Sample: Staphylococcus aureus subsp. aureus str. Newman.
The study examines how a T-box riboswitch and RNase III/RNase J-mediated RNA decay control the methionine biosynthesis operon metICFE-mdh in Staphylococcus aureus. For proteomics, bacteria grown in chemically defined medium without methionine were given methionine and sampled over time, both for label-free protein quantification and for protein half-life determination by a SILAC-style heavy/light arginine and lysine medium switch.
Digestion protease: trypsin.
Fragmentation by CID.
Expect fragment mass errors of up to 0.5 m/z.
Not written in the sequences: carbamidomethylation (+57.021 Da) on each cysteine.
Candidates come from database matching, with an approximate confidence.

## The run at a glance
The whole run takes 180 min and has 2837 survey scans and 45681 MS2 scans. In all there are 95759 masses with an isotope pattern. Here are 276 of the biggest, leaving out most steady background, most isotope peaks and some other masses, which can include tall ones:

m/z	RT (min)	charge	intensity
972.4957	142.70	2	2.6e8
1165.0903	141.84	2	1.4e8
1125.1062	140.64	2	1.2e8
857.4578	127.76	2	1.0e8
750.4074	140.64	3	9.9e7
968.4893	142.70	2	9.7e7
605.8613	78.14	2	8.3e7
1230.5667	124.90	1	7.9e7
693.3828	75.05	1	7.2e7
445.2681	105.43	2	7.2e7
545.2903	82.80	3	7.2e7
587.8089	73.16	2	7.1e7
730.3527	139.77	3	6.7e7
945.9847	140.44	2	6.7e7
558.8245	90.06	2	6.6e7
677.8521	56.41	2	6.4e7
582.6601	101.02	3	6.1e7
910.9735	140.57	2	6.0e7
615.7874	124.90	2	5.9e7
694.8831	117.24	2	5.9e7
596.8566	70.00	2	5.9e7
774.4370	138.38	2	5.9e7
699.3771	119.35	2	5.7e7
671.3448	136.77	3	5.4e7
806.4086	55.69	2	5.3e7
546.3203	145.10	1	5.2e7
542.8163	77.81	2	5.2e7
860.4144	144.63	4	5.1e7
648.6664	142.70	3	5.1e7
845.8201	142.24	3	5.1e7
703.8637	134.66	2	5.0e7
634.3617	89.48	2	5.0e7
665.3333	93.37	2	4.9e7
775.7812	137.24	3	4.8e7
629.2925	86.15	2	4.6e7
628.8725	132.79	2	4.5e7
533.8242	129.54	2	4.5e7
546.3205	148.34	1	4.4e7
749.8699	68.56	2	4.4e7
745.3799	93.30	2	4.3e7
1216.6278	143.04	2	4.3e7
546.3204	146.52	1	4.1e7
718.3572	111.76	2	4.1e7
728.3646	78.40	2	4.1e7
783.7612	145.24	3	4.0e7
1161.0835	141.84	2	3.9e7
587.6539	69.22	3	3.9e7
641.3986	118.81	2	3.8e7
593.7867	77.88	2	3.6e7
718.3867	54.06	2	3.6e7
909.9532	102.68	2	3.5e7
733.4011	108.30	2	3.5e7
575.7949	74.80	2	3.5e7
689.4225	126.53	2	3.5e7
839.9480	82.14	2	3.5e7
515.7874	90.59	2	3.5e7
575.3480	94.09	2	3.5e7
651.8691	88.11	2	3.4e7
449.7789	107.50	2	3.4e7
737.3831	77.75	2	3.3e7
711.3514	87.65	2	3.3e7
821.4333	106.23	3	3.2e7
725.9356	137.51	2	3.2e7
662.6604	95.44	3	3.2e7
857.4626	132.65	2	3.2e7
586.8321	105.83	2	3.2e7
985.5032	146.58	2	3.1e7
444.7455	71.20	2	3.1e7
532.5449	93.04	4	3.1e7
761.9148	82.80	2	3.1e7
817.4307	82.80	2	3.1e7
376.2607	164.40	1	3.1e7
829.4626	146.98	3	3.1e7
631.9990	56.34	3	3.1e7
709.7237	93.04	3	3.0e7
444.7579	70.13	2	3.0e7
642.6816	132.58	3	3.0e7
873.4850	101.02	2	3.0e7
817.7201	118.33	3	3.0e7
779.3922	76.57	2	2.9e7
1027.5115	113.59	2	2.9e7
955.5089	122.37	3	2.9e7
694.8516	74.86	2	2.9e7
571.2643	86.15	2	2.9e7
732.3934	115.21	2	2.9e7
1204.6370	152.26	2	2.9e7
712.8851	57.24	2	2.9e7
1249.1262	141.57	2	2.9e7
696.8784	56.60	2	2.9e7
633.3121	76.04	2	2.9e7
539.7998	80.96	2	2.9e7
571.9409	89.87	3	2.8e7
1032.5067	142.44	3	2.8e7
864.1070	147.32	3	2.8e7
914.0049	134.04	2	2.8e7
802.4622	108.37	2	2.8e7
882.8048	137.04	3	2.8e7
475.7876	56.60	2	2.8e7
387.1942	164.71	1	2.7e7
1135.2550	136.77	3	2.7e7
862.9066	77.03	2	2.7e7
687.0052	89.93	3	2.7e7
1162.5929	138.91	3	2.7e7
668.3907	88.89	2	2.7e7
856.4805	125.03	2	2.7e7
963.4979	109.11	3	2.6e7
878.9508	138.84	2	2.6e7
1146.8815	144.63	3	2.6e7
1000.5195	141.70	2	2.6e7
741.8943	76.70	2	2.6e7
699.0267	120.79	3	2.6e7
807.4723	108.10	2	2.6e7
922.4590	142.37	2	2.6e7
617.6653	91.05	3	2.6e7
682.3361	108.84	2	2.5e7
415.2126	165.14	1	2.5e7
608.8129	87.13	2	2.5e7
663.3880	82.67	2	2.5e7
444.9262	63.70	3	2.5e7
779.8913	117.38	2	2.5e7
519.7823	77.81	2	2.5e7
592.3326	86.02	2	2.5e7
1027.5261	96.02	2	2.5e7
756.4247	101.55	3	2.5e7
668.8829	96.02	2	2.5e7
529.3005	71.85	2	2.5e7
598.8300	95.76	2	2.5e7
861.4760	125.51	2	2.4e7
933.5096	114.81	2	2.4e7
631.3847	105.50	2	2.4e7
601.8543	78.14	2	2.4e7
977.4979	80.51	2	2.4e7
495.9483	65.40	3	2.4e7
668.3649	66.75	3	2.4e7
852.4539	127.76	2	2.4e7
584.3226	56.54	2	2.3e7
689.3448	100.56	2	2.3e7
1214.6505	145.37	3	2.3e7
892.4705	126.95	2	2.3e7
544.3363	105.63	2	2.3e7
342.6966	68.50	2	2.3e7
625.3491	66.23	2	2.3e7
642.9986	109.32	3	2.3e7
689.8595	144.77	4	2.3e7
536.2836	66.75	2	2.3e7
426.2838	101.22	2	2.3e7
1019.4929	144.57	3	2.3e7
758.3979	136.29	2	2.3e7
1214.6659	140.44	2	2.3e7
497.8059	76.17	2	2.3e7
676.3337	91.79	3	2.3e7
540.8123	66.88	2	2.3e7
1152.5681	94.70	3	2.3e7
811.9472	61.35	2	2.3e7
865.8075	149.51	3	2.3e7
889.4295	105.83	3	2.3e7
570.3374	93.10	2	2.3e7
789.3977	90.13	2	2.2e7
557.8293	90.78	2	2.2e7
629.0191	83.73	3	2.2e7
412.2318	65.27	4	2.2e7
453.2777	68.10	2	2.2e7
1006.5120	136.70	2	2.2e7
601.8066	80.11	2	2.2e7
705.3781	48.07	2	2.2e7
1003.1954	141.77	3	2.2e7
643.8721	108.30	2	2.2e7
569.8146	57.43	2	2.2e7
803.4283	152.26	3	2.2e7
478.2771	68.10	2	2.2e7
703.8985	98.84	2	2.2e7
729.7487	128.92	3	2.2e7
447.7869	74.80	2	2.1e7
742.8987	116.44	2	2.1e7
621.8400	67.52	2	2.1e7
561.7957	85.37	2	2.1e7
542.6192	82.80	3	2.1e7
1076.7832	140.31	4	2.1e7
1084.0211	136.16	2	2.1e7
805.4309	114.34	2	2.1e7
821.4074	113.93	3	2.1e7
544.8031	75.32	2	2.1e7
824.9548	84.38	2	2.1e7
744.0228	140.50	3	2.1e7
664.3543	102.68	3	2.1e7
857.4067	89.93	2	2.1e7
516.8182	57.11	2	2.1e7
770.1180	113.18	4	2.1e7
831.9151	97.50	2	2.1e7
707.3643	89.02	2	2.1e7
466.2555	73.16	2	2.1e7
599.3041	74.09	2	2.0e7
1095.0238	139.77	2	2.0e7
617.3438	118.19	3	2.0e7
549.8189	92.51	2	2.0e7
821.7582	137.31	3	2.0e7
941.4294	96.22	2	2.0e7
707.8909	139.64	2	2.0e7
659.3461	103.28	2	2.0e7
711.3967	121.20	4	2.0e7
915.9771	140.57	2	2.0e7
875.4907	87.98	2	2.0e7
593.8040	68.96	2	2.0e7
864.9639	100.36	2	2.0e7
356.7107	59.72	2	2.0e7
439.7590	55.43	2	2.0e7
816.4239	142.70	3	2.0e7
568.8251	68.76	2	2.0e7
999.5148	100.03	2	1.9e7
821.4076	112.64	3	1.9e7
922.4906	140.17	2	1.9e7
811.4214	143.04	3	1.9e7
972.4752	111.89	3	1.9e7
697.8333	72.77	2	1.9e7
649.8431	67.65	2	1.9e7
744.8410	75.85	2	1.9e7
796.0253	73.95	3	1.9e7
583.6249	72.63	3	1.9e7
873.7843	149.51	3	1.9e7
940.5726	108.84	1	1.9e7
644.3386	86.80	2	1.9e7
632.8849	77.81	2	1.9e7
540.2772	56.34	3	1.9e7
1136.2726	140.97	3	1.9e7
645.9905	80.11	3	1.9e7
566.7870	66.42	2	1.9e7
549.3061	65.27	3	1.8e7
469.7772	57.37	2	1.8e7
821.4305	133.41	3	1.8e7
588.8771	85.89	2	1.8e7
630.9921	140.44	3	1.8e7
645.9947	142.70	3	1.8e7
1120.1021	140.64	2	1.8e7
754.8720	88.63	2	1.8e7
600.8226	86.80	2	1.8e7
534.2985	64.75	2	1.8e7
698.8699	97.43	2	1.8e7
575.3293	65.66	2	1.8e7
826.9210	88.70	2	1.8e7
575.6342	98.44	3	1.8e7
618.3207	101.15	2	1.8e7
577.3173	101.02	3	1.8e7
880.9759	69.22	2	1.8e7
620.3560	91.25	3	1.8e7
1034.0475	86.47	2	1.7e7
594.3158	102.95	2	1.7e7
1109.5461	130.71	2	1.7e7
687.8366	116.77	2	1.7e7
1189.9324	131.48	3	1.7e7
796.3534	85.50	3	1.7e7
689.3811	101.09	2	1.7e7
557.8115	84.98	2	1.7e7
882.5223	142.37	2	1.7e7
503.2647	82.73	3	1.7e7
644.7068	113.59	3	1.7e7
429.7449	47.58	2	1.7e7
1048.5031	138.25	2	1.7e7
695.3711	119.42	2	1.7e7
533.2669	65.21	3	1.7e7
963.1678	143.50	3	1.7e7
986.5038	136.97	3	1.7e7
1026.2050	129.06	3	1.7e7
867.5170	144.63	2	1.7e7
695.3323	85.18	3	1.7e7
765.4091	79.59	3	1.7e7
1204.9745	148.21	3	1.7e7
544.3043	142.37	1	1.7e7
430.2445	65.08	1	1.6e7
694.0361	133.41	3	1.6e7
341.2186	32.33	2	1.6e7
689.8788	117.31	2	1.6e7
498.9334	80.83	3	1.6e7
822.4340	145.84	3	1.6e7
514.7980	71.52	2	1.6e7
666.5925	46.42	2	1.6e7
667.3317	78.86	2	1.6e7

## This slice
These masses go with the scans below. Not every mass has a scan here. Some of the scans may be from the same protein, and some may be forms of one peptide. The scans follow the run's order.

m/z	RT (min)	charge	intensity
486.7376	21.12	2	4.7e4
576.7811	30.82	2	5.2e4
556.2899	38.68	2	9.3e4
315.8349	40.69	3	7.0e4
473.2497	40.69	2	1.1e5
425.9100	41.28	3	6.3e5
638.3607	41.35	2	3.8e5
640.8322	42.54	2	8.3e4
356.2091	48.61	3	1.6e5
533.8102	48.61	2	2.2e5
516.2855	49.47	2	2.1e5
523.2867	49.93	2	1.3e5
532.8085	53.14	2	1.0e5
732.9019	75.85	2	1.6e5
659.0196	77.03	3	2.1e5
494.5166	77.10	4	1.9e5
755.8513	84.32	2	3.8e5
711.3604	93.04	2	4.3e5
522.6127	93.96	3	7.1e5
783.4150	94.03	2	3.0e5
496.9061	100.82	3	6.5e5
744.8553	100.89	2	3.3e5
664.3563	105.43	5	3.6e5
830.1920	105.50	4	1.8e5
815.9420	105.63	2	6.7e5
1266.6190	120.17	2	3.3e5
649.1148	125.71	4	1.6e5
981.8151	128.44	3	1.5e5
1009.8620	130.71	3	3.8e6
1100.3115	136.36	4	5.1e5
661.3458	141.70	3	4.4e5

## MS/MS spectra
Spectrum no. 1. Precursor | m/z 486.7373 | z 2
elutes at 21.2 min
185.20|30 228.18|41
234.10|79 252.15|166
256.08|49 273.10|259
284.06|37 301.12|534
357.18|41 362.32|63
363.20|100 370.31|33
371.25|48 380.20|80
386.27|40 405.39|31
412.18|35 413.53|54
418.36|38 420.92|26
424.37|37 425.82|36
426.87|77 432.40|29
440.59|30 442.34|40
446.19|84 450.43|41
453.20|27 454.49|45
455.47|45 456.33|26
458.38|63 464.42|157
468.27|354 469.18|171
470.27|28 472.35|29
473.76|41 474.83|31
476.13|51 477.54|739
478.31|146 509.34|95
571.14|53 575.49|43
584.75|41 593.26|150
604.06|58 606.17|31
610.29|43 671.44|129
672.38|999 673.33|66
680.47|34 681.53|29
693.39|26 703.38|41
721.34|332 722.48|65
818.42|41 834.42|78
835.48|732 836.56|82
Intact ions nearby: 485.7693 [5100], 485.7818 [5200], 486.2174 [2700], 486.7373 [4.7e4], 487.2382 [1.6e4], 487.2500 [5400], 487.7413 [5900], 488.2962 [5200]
Likeliest peptide: HYYEQPK[+8.0142]
Probability: 99%
From: Coproporphyrin III ferrochelatase (cpfC, P64124)
Interpreted peaks:
252.15,y2
273.10,a2
301.12,b2
363.20,y3-NH3
380.20,y3
446.19,b3-H2O
464.42,b3
477.54,precursor-H2O 2+
509.34,y4
593.26,b4
672.38,y5
673.33,y5 iso1
703.38,b5-H2O
721.34,b5
722.48,b5 iso1
835.48,y6
836.56,y6 iso1

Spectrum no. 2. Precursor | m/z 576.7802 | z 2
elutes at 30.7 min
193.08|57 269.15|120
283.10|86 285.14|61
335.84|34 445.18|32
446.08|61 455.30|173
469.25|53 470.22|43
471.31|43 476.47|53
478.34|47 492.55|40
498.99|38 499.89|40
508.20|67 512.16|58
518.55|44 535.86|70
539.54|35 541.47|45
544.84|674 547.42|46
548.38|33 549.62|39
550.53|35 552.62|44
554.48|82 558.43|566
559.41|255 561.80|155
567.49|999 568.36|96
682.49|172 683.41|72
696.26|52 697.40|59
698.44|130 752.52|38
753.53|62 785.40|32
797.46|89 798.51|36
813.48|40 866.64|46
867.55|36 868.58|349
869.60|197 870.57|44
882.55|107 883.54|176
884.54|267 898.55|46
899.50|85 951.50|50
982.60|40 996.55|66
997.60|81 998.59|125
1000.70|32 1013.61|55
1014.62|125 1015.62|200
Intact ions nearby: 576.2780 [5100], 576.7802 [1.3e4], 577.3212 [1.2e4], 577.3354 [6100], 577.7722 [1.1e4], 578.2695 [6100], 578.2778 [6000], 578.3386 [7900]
Likeliest peptide: HM[+15.9949]ADNISNVK[+8.0142]
Probability: 99%
From: 3-hexulose-6-phosphate synthase (SAV0570, Q99W39)
Interpreted peaks:
285.14,b2
455.30,y4
471.31,b4
567.49,precursor-H2O 2+
682.49,y6
683.41,y6 iso1
698.44,b6
785.40,b7
797.46,y7
798.51,y7 iso1
868.58,y8
869.60,y8 iso1
899.50,b8
997.60,y9-H2O
998.59,b9
1015.62,y9

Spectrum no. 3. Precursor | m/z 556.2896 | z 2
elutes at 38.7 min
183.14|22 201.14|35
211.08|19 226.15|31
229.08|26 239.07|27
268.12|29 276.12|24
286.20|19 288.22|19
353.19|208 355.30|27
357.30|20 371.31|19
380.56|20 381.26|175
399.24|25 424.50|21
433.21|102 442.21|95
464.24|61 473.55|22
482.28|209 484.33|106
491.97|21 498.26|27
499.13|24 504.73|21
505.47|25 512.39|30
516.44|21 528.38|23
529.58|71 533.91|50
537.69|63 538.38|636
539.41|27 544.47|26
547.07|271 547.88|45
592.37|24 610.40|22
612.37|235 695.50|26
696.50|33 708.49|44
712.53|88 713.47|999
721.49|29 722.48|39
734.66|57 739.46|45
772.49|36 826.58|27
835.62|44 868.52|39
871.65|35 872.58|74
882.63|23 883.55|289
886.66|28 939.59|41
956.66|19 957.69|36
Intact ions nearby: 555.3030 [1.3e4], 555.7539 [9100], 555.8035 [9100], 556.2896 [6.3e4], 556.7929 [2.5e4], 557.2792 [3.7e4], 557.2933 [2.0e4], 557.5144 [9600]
Likeliest peptide: EVGLTQEEAK[+8.0142]
Probability: 99%
From: UPF0291 protein SAV1341 (SAV1341, P60074)
Interpreted peaks:
201.14,a2
211.08,b2-H2O
226.15,y2
229.08,b2
268.12,b3-H2O
286.20,b3
355.30,y3
371.31,a4
381.26,b4-H2O
399.24,b4
433.21,y8-H2O 2+
442.21,y8 2+
482.28,b5-H2O
484.33,y4
547.07,precursor-H2O 2+
610.40,b6-H2O
612.37,y5
695.50,y6-H2O
713.47,y6
739.46,b7-H2O
826.58,y7
868.52,b8-H2O
883.55,y8
886.66,b8
939.59,b9-H2O
957.69,b9

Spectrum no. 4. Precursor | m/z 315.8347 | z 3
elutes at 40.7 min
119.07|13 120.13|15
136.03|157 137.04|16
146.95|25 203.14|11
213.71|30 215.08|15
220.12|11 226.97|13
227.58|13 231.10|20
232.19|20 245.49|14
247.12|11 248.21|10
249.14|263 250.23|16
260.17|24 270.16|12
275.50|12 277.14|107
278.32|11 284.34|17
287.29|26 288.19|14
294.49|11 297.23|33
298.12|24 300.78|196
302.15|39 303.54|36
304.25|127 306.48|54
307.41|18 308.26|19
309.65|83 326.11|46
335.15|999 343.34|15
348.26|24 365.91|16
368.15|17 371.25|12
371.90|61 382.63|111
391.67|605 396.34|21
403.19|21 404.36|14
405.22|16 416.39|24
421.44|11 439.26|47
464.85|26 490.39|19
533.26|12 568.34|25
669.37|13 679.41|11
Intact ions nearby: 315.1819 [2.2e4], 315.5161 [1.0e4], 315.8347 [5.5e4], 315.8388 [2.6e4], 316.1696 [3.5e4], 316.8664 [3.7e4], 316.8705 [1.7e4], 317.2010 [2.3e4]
Likeliest peptide: YLTEHFK[+8.0142]
Probability: 99%
From: FMN-dependent NADPH-azoreductase (azo1, Q50H63)
Interpreted peaks:
136.03,immonium Y
249.14,a2
277.14,b2
302.15,y2
335.15,y5 2+
382.63,y6-H2O 2+
391.67,y6 2+
396.34,b6 2+
439.26,y3
568.34,y4

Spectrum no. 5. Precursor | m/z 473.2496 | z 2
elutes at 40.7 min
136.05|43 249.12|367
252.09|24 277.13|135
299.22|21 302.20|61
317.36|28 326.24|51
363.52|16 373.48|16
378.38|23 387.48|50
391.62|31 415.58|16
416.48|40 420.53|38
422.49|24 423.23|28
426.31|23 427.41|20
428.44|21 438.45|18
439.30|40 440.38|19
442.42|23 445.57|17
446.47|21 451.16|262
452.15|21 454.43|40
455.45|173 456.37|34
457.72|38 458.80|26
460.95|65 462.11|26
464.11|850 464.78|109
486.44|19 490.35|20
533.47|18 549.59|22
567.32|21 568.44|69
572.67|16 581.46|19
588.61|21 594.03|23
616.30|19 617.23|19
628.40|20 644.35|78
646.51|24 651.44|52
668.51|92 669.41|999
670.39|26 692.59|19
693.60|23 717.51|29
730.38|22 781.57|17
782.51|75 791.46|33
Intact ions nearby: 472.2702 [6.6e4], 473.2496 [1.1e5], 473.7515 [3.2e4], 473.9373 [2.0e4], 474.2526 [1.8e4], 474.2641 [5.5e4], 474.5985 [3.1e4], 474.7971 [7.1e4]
Same neutral mass as scan 4, in a different charge state and at about the same time. The peaks in common include scan 4's b2, y2, y3 and y4.
Likeliest peptide: YLTEHFK[+8.0142]
Probability: 99%
From: FMN-dependent NADPH-azoreductase (azo1, Q50H63)
Interpreted peaks:
249.12,a2
277.13,b2
302.20,y2
378.38,b3
439.30,y3
464.11,precursor-H2O 2+
568.44,y4
644.35,b5
651.44,y5-H2O
669.41,y5
670.39,y5 iso1
782.51,y6
791.46,b6

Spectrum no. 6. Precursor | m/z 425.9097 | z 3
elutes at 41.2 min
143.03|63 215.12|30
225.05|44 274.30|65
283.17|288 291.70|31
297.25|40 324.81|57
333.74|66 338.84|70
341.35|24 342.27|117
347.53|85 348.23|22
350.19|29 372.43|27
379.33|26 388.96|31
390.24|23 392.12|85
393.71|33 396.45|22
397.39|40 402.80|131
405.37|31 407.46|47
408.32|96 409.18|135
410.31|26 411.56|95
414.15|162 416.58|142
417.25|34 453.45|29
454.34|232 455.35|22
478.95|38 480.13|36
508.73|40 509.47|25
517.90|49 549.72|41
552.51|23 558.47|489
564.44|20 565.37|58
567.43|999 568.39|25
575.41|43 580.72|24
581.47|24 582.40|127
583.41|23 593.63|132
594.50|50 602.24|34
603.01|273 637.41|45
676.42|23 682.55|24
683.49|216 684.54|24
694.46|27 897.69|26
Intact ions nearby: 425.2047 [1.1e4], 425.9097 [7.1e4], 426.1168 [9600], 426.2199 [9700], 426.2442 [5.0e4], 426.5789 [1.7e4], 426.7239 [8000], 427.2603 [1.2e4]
Likeliest peptide: AAVHTITQGLEK[+8.0142]
Probability: 99%
From: NAD-dependent epimerase/dehydratase (NWMN_2375, A0A0H3KAF8)
Interpreted peaks:
297.25,b6 2+
342.27,y6 2+
347.53,b7 2+
397.39,y3
411.56,b8 2+
454.34,y4
455.35,y4 iso1
517.90,y9 2+
558.47,y10-H2O 2+
567.43,y10 2+
582.40,y5
583.41,y5 iso1
603.01,y11 2+
683.49,y6
684.54,y6 iso1
694.46,b7
897.69,y8

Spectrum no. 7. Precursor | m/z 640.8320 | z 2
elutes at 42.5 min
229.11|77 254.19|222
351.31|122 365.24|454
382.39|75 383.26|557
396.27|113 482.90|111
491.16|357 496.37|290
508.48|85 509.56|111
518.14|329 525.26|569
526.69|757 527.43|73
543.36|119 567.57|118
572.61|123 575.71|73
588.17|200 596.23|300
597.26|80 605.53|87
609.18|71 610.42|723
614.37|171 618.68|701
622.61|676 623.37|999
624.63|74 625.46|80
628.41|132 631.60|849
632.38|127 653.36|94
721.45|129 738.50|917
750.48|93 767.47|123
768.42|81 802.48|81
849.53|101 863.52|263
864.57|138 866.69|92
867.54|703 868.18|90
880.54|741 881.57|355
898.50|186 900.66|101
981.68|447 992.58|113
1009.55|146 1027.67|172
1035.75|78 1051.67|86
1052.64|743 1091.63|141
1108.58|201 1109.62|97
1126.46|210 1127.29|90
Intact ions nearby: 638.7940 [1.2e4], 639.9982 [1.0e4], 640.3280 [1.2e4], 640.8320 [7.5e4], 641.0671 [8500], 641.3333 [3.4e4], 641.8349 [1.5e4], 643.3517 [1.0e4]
Likeliest peptide: EVANEQNIEVK[+8.0142]
Probability: 99%
From: Ribosomal silencing factor RsfS (rsfS, A0A0H3K8T6)
Interpreted peaks:
229.11,b2
254.19,y2
365.24,y3-H2O
383.26,y3
396.27,b4-H2O
496.37,y4
525.26,b5-H2O
543.36,b5
610.42,y5
631.60,precursor-H2O 2+
653.36,b6-H2O
721.45,y6-NH3
738.50,y6
767.47,b7-H2O
849.53,y7-H2O
867.54,y7
898.50,b8
981.68,y8
1009.55,b9-H2O
1027.67,b9
1035.75,y9-NH3
1052.64,y9
1108.58,b10-H2O
1109.62,b10-H2O iso1
1126.46,b10
1127.29,b10 iso1

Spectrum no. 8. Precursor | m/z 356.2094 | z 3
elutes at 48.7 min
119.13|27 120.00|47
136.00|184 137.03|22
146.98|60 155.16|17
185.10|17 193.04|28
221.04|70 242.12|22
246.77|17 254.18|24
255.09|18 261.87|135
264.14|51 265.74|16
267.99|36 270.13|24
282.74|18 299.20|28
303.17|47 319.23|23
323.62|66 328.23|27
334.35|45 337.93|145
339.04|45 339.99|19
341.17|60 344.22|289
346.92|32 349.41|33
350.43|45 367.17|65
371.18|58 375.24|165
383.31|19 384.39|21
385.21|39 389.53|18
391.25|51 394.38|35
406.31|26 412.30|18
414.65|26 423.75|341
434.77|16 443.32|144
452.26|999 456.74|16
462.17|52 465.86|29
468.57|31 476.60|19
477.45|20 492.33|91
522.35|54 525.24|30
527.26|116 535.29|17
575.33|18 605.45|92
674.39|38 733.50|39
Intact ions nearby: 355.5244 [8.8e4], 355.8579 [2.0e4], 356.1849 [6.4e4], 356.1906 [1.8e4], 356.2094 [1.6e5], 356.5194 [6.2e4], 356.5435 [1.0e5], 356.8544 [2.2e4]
Likeliest peptide: YGIQLTHVK[+8.0142]
Probability: 99%
From: Coproporphyrin III ferrochelatase (cpfC, P64124)
Interpreted peaks:
136.00,immonium Y
221.04,b2
254.18,y2
303.17,y5 2+
391.25,y3
423.75,y7 2+
443.32,y8-H2O 2+
452.26,y8 2+
462.17,b4
492.33,y4
575.33,b5
605.45,y5
733.50,y6

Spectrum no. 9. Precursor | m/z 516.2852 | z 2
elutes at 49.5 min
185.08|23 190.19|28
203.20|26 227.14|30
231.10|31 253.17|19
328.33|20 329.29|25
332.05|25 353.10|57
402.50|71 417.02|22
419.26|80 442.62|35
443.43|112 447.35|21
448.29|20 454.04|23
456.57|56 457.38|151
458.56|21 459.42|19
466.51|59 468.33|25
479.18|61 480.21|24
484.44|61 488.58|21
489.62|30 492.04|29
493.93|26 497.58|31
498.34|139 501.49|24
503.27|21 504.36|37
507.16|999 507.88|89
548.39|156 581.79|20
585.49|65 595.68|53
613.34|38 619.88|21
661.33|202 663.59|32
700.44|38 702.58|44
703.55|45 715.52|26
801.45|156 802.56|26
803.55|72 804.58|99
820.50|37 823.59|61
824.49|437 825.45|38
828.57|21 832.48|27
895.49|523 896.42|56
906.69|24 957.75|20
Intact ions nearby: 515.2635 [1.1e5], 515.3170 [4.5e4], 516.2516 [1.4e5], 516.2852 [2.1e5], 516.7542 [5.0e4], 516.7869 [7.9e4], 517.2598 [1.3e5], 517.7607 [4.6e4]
Likeliest peptide: K[+8.0142]AYLESFR[+10.0083]
Probability: 99%
From: UPF0291 protein SAV1341 (SAV1341, P60074)
Interpreted peaks:
185.08,y1
190.19,b2-H2O
419.26,y3
484.44,b4
507.16,precursor-H2O 2+
548.39,y4
613.34,b5
661.33,y5
700.44,b6
824.49,y6
825.45,y6 iso1
895.49,y7
896.42,y7 iso1

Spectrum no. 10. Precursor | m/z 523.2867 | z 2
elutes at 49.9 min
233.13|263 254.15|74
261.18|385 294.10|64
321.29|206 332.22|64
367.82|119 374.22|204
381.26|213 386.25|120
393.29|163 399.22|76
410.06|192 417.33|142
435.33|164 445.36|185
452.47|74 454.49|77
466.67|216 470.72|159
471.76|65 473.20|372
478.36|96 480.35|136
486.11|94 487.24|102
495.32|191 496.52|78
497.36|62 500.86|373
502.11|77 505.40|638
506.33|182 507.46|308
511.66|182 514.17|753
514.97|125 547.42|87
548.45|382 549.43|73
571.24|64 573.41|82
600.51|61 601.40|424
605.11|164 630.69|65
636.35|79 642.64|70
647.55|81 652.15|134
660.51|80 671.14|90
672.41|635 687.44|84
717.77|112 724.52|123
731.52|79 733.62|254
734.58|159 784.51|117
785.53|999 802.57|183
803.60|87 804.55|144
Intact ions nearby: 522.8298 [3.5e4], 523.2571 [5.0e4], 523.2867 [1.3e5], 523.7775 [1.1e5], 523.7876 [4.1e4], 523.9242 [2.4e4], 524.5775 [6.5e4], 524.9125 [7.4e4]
Likeliest peptide: IFLAQSGGSR[+10.0083]
Probability: 99%
From: Sau1hsdS1 (B0FFT6)
Interpreted peaks:
254.15,y2-H2O
261.18,b2
374.22,b3
386.25,y4
393.29,y8 2+
417.33,a4
445.36,b4
473.20,y5
514.17,precursor-H2O 2+
573.41,b5
601.40,y6
660.51,b6
672.41,y7
785.53,y8

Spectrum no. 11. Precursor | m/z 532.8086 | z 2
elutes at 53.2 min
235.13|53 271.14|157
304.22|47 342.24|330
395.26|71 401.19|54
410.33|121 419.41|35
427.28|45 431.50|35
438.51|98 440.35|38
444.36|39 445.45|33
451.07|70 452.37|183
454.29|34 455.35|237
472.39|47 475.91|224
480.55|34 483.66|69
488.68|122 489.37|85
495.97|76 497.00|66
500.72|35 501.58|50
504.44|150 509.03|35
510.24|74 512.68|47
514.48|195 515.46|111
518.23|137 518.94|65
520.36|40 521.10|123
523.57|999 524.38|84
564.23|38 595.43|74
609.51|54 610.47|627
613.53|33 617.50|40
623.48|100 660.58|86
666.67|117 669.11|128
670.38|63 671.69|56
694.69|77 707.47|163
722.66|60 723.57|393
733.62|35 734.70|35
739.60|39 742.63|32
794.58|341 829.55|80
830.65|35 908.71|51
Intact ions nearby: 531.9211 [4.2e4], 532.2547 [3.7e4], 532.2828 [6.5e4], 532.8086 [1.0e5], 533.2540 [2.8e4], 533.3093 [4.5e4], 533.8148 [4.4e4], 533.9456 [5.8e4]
Likeliest peptide: QVNLSAPAVR[+10.0083]
Probability: 98%
From: Lrp/AsnC family transcriptional regulator (GAY54_05490, C1PH97)
Interpreted peaks:
342.24,b3
410.33,y8-H2O 2+
427.28,a4
452.37,y4
455.35,b4
595.43,b6-H2O
610.47,y6
613.53,b6
723.57,y7

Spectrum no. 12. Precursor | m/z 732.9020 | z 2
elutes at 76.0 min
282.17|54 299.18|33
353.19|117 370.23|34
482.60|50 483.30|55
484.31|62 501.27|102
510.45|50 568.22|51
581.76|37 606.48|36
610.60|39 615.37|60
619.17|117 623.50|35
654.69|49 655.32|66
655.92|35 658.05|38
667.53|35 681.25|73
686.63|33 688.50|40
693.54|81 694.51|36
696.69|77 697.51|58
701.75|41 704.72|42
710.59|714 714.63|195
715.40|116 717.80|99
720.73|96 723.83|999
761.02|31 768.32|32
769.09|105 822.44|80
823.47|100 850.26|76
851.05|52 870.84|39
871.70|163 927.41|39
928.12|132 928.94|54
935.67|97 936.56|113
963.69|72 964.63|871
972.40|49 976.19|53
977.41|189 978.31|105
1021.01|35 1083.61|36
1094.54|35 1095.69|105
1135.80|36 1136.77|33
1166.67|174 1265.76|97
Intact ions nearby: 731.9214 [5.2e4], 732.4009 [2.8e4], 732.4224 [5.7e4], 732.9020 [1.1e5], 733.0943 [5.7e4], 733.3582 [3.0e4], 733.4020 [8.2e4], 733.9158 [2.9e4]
Likeliest peptide: QAVAMPASDVIINK[+8.0142]
Probability: 80%
Could also be: another sequence or form - 20%
From: Uncharacterized protein (NWMN_0178, A0A0H3K6I3), if the peptide is right
Interpreted peaks:
282.17,b3-NH3
299.18,b3
353.19,b4-NH3
370.23,b4
483.30,b5-H2O
484.31,b5-NH3
501.27,b5
723.83,precursor-H2O 2+
964.63,y9
1083.61,b11
1095.69,y10
1166.67,y11
1265.76,y12

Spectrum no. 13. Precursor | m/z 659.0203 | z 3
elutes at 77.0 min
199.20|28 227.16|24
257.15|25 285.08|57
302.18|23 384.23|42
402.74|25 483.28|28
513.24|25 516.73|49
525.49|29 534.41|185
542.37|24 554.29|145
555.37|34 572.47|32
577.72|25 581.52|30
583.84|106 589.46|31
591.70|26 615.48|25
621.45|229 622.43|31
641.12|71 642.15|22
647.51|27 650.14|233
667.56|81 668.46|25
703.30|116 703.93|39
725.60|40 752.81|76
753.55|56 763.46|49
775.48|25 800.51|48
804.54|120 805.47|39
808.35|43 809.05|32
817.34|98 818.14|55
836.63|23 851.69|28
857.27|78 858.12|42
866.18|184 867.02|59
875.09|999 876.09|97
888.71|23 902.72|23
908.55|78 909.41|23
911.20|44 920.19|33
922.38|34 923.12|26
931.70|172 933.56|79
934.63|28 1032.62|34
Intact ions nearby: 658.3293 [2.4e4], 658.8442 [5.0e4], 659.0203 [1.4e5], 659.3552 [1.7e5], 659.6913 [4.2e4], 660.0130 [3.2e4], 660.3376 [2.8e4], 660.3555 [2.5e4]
Likeliest peptide: ILDEVSK[+8.0142]DLNDK[+8.0142]YSPSK[+8.0142]
Probability: 99%
From: Capsular polysaccharide type 5 biosynthesis protein cap5A (cap5A, P95695)
Interpreted peaks:
199.20,a2
227.16,b2
534.41,y9 2+
583.84,y15 3+
621.45,y16 3+
703.30,y12 2+
817.34,y14 2+
866.18,y15-H2O 2+
875.09,y15 2+
908.55,b8
909.41,b8 iso1
931.70,y16 2+

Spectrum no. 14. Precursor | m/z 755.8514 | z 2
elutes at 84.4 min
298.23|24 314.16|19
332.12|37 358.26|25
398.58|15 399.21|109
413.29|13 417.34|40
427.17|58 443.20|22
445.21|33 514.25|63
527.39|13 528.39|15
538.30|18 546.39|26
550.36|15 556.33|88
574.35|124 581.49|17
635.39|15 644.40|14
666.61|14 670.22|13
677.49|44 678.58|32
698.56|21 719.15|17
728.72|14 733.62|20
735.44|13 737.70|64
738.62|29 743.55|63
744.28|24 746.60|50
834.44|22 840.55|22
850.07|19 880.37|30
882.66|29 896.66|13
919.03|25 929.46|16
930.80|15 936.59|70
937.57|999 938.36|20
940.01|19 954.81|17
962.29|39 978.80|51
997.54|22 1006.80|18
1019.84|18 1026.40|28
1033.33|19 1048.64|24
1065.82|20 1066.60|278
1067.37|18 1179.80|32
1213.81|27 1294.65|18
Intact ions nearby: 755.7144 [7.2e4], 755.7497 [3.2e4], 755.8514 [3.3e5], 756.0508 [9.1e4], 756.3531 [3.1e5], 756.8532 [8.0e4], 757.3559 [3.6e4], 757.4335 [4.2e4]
Likeliest peptide: ESDIEPYYTDIR[+10.0083]
Probability: 99%
From: Coproporphyrin III ferrochelatase (cpfC, P64124)
Interpreted peaks:
298.23,y2
332.12,b3
417.34,a4
427.17,b4-H2O
445.21,b4
514.25,y4
546.39,a5
556.33,b5-H2O
574.35,b5
677.49,y5
834.44,b7
840.55,y6
937.57,y7
997.54,b8
1048.64,y8-H2O
1066.60,y8
1179.80,y9

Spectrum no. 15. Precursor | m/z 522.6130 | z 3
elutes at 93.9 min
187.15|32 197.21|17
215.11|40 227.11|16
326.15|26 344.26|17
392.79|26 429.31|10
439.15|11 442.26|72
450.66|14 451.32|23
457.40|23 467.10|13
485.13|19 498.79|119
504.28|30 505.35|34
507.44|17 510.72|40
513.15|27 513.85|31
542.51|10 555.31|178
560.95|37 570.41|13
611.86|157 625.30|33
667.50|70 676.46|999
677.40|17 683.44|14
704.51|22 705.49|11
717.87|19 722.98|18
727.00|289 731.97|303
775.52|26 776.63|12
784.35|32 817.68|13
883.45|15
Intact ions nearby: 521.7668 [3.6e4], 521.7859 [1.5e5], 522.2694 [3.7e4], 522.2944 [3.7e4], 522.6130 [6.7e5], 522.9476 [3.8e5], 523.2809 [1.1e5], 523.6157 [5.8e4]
Likeliest peptide: LTELILVDSMHER[+10.0083]
Probability: 99%
From: Cytokinin riboside 5'-monophosphate phosphoribohydrolase (NWMN_0649, A0A0H3KBF3)
Interpreted peaks:
187.15,a2
215.11,b2
392.79,y6 2+
442.26,y7 2+
451.32,y3
457.40,b4
498.79,y8 2+
555.31,y9 2+
611.86,y10 2+
667.50,y11-H2O 2+
676.46,y11 2+
727.00,y12 2+
784.35,y6

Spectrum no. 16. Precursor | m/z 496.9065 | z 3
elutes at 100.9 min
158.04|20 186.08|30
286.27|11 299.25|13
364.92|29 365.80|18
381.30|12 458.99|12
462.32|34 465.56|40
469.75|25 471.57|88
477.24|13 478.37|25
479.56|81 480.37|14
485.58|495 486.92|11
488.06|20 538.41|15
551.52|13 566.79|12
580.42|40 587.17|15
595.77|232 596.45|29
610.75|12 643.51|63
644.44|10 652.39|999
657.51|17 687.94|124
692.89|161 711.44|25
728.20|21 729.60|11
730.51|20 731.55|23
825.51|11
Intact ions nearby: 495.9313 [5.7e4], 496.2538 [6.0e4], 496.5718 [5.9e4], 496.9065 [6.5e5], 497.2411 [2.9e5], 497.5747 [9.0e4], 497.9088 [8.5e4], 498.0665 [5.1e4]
Likeliest peptide: NALDHLNMDYFK[+8.0142]
Probability: 99%
From: FMN-dependent NADPH-azoreductase (azo1, Q50H63)
Interpreted peaks:
186.08,b2
465.56,y3
469.75,y7 2+
580.42,y4
595.77,y9 2+
643.51,y10-H2O 2+
652.39,y10 2+
687.94,y11 2+
711.44,y5

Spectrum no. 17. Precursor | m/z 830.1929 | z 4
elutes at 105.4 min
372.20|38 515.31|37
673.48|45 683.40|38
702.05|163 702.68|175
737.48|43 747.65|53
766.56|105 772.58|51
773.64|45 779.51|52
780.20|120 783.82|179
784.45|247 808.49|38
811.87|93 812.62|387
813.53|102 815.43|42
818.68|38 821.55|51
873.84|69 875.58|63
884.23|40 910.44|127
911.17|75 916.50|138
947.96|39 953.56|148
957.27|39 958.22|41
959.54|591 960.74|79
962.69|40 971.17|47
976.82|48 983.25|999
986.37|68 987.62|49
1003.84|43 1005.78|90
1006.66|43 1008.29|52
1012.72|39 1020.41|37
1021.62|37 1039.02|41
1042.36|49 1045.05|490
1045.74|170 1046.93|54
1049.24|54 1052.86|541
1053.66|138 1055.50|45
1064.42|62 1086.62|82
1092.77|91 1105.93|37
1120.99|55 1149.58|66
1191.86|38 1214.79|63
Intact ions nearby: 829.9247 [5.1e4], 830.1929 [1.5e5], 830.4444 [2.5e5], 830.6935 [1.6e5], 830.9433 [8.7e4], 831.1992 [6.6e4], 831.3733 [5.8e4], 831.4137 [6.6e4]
Likeliest peptide: ANWAEQIAHGK[+8.0142]PSGIDTQTIVSGK[+8.0142]PVWFQK[+8.0142]
Probability: 99%
From: mevalonate kinase (mvaK1, A0A0H3KEQ1)
Interpreted peaks:
372.20,b3
683.40,b6-NH3
812.62,y6
875.58,y15 2+
916.50,y25 3+
957.27,b18 2+
959.54,y26 3+
983.25,y27 3+
1005.78,y8
1006.66,y8 iso1
1021.62,b9
1045.05,y28 3+
1052.86,y19 2+
1092.77,y9
1120.99,y20 2+
1191.86,y10
1214.79,b11

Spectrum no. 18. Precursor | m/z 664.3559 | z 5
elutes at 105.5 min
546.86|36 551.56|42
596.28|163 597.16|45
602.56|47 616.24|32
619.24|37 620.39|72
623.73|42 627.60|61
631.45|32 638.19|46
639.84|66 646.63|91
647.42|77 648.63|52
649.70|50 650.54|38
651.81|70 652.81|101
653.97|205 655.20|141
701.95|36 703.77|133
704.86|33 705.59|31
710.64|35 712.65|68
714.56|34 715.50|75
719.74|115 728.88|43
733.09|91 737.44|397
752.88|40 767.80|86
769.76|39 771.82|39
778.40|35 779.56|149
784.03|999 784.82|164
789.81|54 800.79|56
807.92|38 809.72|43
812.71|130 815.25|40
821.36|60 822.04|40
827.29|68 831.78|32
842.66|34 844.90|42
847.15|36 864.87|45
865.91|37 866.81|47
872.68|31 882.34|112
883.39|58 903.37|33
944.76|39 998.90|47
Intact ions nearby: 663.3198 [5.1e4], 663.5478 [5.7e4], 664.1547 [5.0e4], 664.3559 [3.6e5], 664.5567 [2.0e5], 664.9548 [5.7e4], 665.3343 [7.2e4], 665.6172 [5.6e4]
Likeliest peptide: ANWAEQIAHGK[+8.0142]PSGIDTQTIVSGK[+8.0142]PVWFQK[+8.0142]
Probability: 75%
Could also be: another sequence or form - 25%
From: mevalonate kinase (mvaK1, A0A0H3KEQ1), if the peptide is right
Interpreted peaks:
652.81,y11 2+

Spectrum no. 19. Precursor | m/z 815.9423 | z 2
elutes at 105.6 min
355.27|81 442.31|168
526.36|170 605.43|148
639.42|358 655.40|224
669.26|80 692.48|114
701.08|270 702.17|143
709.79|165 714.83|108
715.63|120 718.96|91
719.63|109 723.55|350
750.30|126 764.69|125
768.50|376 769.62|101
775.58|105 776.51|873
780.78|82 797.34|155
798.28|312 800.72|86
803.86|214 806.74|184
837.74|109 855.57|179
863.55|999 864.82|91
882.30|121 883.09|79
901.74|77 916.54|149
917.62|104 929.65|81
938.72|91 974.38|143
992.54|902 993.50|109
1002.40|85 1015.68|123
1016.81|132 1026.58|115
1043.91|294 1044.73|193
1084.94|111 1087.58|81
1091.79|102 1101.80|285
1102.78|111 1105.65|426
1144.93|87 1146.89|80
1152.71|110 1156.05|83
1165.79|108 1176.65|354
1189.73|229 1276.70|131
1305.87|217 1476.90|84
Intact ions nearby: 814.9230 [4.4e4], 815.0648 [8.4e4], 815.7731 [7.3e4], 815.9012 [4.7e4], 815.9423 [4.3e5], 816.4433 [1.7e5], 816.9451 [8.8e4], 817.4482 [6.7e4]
Likeliest peptide: VLIEALESGNYSSIK[+8.0142]
Probability: 99%
From: mevalonate kinase (mvaK1, A0A0H3KEQ1)
Interpreted peaks:
355.27,y3
442.31,y4
526.36,b5
605.43,y5
639.42,b6
768.50,b7
769.62,b7 iso1
776.51,y7
855.57,b8
863.55,y8
992.54,y9
993.50,y9 iso1
1026.58,b10
1087.58,y10-H2O
1105.65,y10
1176.65,y11
1189.73,b11
1276.70,b12
1476.90,b14

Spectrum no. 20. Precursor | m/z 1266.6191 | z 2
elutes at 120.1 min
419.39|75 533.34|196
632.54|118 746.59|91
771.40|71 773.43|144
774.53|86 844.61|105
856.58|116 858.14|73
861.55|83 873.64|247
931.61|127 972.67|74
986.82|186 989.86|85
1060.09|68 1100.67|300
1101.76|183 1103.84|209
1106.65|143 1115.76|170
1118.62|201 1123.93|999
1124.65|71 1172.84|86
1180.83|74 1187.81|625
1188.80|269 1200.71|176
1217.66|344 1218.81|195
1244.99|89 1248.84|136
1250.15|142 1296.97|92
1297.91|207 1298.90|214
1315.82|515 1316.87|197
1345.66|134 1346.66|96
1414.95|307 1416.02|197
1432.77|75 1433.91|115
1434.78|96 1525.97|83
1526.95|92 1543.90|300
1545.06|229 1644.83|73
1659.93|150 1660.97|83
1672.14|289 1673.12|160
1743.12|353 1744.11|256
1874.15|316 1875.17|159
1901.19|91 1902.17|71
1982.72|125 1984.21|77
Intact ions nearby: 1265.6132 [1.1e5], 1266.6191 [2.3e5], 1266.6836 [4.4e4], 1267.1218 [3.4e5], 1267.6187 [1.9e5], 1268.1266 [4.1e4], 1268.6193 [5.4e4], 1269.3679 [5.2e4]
Likeliest peptide: GDNPQFMAQEVQSNIQLVNTYK[+8.0142]
Probability: 99%
From: Capsular polysaccharide type 5 biosynthesis protein cap5A (cap5A, P95695) (or a close relative)
Interpreted peaks:
419.39,y3
533.34,y4
632.54,y5
773.43,b7-NH3
774.53,b7-NH3 iso1
844.61,b8-NH3
856.58,y7-NH3
861.55,b8
873.64,y7
972.67,b9-NH3
986.82,y8
1100.67,y9
1101.76,y9 iso1
1118.62,b10
1123.93,y19 2+
1180.83,y20 2+
1187.81,y10
1188.80,y10 iso1
1200.71,b11-NH3
1217.66,b11
1218.81,b11 iso1
1297.91,y11-H2O
1298.90,y11-NH3
1315.82,y11
1316.87,y11 iso1
1345.66,b12
1346.66,b12 iso1
1414.95,y12
1416.02,y12 iso1
1432.77,b13
1525.97,y13-H2O
1526.95,y13-NH3
1543.90,y13
1545.06,y13 iso1
1659.93,b15
1660.97,b15 iso1
1672.14,y14
1673.12,y14 iso1
1743.12,y15
1744.11,y15 iso1
1874.15,y16
1875.17,y16 iso1

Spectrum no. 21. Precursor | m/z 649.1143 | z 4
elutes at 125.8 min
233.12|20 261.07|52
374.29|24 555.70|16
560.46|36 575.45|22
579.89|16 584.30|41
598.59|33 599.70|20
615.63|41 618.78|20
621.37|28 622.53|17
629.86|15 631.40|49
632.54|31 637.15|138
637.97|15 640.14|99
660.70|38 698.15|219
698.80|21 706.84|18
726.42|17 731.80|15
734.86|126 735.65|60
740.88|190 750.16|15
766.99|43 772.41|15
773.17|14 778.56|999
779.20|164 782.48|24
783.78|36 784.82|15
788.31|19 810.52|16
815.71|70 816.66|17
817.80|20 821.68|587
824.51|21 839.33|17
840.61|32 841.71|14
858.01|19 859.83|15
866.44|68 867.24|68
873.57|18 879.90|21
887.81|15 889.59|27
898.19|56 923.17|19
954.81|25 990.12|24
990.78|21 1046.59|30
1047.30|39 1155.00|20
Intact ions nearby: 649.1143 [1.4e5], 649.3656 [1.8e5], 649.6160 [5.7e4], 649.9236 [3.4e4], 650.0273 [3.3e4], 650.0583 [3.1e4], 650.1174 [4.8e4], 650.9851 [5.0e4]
Likeliest peptide: MELQLAIDLLNK[+8.0142]EDAAELANK[+8.0142]VK[+8.0142]
Probability: 99%
From: 3-hexulose-6-phosphate synthase (SAV0570, Q99W39)
Interpreted peaks:
261.07,b2
374.29,b3
575.45,y5
637.15,y17 3+
698.15,y19 3+
734.86,y20-H2O 3+
740.88,y20 3+
778.56,y21 3+
782.48,b7-NH3
821.68,y22 3+
840.61,y15 2+
898.19,y16 2+
954.81,y17 2+
990.12,y18 2+
1046.59,y19 2+

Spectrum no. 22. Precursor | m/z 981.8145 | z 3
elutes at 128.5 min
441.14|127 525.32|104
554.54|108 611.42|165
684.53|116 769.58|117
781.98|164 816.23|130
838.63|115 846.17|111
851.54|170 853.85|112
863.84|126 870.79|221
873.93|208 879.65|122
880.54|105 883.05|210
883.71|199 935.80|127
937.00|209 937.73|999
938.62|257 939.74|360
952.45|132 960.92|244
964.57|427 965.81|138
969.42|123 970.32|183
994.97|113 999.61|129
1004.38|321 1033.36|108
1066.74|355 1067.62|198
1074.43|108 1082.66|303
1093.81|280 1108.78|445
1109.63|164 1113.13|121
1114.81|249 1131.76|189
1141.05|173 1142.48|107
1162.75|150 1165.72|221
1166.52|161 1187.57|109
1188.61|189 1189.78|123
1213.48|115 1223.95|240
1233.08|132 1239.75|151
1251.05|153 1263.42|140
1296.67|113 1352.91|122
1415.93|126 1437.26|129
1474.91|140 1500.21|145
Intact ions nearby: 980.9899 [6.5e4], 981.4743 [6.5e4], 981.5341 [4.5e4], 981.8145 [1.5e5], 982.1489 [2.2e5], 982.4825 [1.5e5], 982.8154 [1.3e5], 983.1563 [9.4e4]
Likeliest peptide: no confident match

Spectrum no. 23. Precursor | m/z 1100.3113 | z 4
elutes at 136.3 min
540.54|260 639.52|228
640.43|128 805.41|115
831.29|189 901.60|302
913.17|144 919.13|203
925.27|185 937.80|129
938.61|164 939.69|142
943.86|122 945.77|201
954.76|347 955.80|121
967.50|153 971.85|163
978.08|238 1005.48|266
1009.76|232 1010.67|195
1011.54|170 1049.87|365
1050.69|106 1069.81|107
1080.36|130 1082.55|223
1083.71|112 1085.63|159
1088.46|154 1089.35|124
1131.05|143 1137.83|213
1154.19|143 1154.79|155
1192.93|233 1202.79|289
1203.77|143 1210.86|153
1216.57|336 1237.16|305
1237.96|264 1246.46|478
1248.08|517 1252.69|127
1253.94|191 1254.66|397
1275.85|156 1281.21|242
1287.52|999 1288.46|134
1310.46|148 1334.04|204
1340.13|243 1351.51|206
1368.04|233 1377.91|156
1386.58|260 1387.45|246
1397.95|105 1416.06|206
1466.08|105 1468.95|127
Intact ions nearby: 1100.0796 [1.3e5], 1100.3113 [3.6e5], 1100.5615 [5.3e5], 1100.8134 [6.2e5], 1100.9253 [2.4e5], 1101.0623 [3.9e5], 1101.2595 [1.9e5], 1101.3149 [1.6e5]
Likeliest peptide: R[+10.0083]PSEEELQDLK[+8.0142]DR[+10.0083]YEFIGGLSPLAGTTDDQADALVSALNK[+8.0142]
Probability: 90%
From: Coproporphyrin III ferrochelatase (cpfC, P64124)
Interpreted peaks:
540.54,y5
639.52,y6
901.60,b23 3+
938.61,y9
954.76,y19 2+
1009.76,y10
1049.87,b28 3+
1137.83,y11
1202.79,b20 2+
1216.57,b33 3+
1246.46,b21 2+
1252.69,y12
1351.51,b23 2+
1466.08,b26 2+
1468.95,y14

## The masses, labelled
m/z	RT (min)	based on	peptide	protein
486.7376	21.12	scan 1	HYYEQPK[+8.0142]	cpfC
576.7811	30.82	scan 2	HM[+15.9949]ADNISNVK[+8.0142]	SAV0570
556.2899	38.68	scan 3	EVGLTQEEAK[+8.0142]	SAV1341
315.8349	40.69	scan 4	YLTEHFK[+8.0142]	azo1
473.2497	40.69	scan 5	YLTEHFK[+8.0142]	azo1
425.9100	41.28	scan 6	AAVHTITQGLEK[+8.0142]	NAD-dependent epimerase/dehydratase (A0A0H3KAF8)
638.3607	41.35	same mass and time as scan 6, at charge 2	AAVHTITQGLEK[+8.0142]	NAD-dependent epimerase/dehydratase (A0A0H3KAF8)
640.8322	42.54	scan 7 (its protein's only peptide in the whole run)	EVANEQNIEVK[+8.0142]	rsfS (rests on one peptide)
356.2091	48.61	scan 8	YGIQLTHVK[+8.0142]	cpfC
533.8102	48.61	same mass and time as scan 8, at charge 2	YGIQLTHVK[+8.0142]	cpfC
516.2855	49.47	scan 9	K[+8.0142]AYLESFR[+10.0083]	SAV1341
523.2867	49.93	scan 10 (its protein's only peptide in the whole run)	IFLAQSGGSR[+10.0083]	Sau1hsdS1 (B0FFT6) (rests on one peptide)
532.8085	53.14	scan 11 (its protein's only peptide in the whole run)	QVNLSAPAVR[+10.0083]	Lrp/AsnC family transcriptional regulator (C1PH97) (rests on one peptide)
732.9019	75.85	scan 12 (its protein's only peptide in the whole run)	QAVAMPASDVIINK[+8.0142] (uncertain)	Uncharacterized protein (A0A0H3K6I3), if the peptide is right (rests on one peptide)
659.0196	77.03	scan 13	ILDEVSK[+8.0142]DLNDK[+8.0142]YSPSK[+8.0142]	cap5A
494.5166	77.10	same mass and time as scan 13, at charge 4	ILDEVSK[+8.0142]DLNDK[+8.0142]YSPSK[+8.0142]	cap5A
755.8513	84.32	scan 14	ESDIEPYYTDIR[+10.0083]	cpfC
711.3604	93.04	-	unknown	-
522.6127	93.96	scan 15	LTELILVDSMHER[+10.0083]	Cytokinin riboside 5'-monophosphate phosphoribohydrolase (A0A0H3KBF3)
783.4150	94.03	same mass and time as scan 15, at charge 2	LTELILVDSMHER[+10.0083]	Cytokinin riboside 5'-monophosphate phosphoribohydrolase (A0A0H3KBF3)
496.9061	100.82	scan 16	NALDHLNMDYFK[+8.0142]	azo1
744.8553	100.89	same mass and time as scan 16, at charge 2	NALDHLNMDYFK[+8.0142]	azo1
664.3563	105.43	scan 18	ANWAEQIAHGK[+8.0142]PSGIDTQTIVSGK[+8.0142]PVWFQK[+8.0142] (uncertain)	mvaK1, if the peptide is right
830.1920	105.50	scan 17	ANWAEQIAHGK[+8.0142]PSGIDTQTIVSGK[+8.0142]PVWFQK[+8.0142]	mvaK1
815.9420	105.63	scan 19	VLIEALESGNYSSIK[+8.0142]	mvaK1
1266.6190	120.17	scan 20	GDNPQFMAQEVQSNIQLVNTYK[+8.0142]	cap5A (or a close relative)
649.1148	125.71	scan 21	MELQLAIDLLNK[+8.0142]EDAAELANK[+8.0142]VK[+8.0142]	SAV0570
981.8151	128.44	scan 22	unknown	-
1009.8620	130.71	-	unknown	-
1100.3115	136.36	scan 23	R[+10.0083]PSEEELQDLK[+8.0142]DR[+10.0083]YEFIGGLSPLAGTTDDQADALVSALNK[+8.0142]	cpfC
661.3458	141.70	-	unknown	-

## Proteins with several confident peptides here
- Scans 1, 8, 14 and 23: 4 peptides of Coproporphyrin III ferrochelatase (cpfC, P64124). These scans cover residues 18-29, 33-72 and 135-150 of its 307 residues.
- Scans 2 and 21: 2 peptides of 3-hexulose-6-phosphate synthase (SAV0570, Q99W39). These scans cover residues 1-23 and 46-55 of its 210 residues.
- Scans 3 and 9: 2 peptides of UPF0291 protein SAV1341 (SAV1341, P60074). These scans cover residues 20-29 and 36-43 of its 79 residues.
- Scans 4, 5 and 16: 2 peptides of FMN-dependent NADPH-azoreductase (azo1, Q50H63). These scans cover residues 22-28 and 93-104 of its 188 residues.
- Scans 13 and 20: 2 peptides of Capsular polysaccharide type 5 biosynthesis protein cap5A (cap5A, P95695). These scans cover residues 57-78 and 86-102 of its 222 residues. 1 of the peptides could also come from a close relative.
- Scans 17 and 19: 2 peptides of mevalonate kinase (mvaK1, A0A0H3KEQ1). These scans cover residues 39-53 and 130-159 of its 306 residues. Scan 18 may belong here too.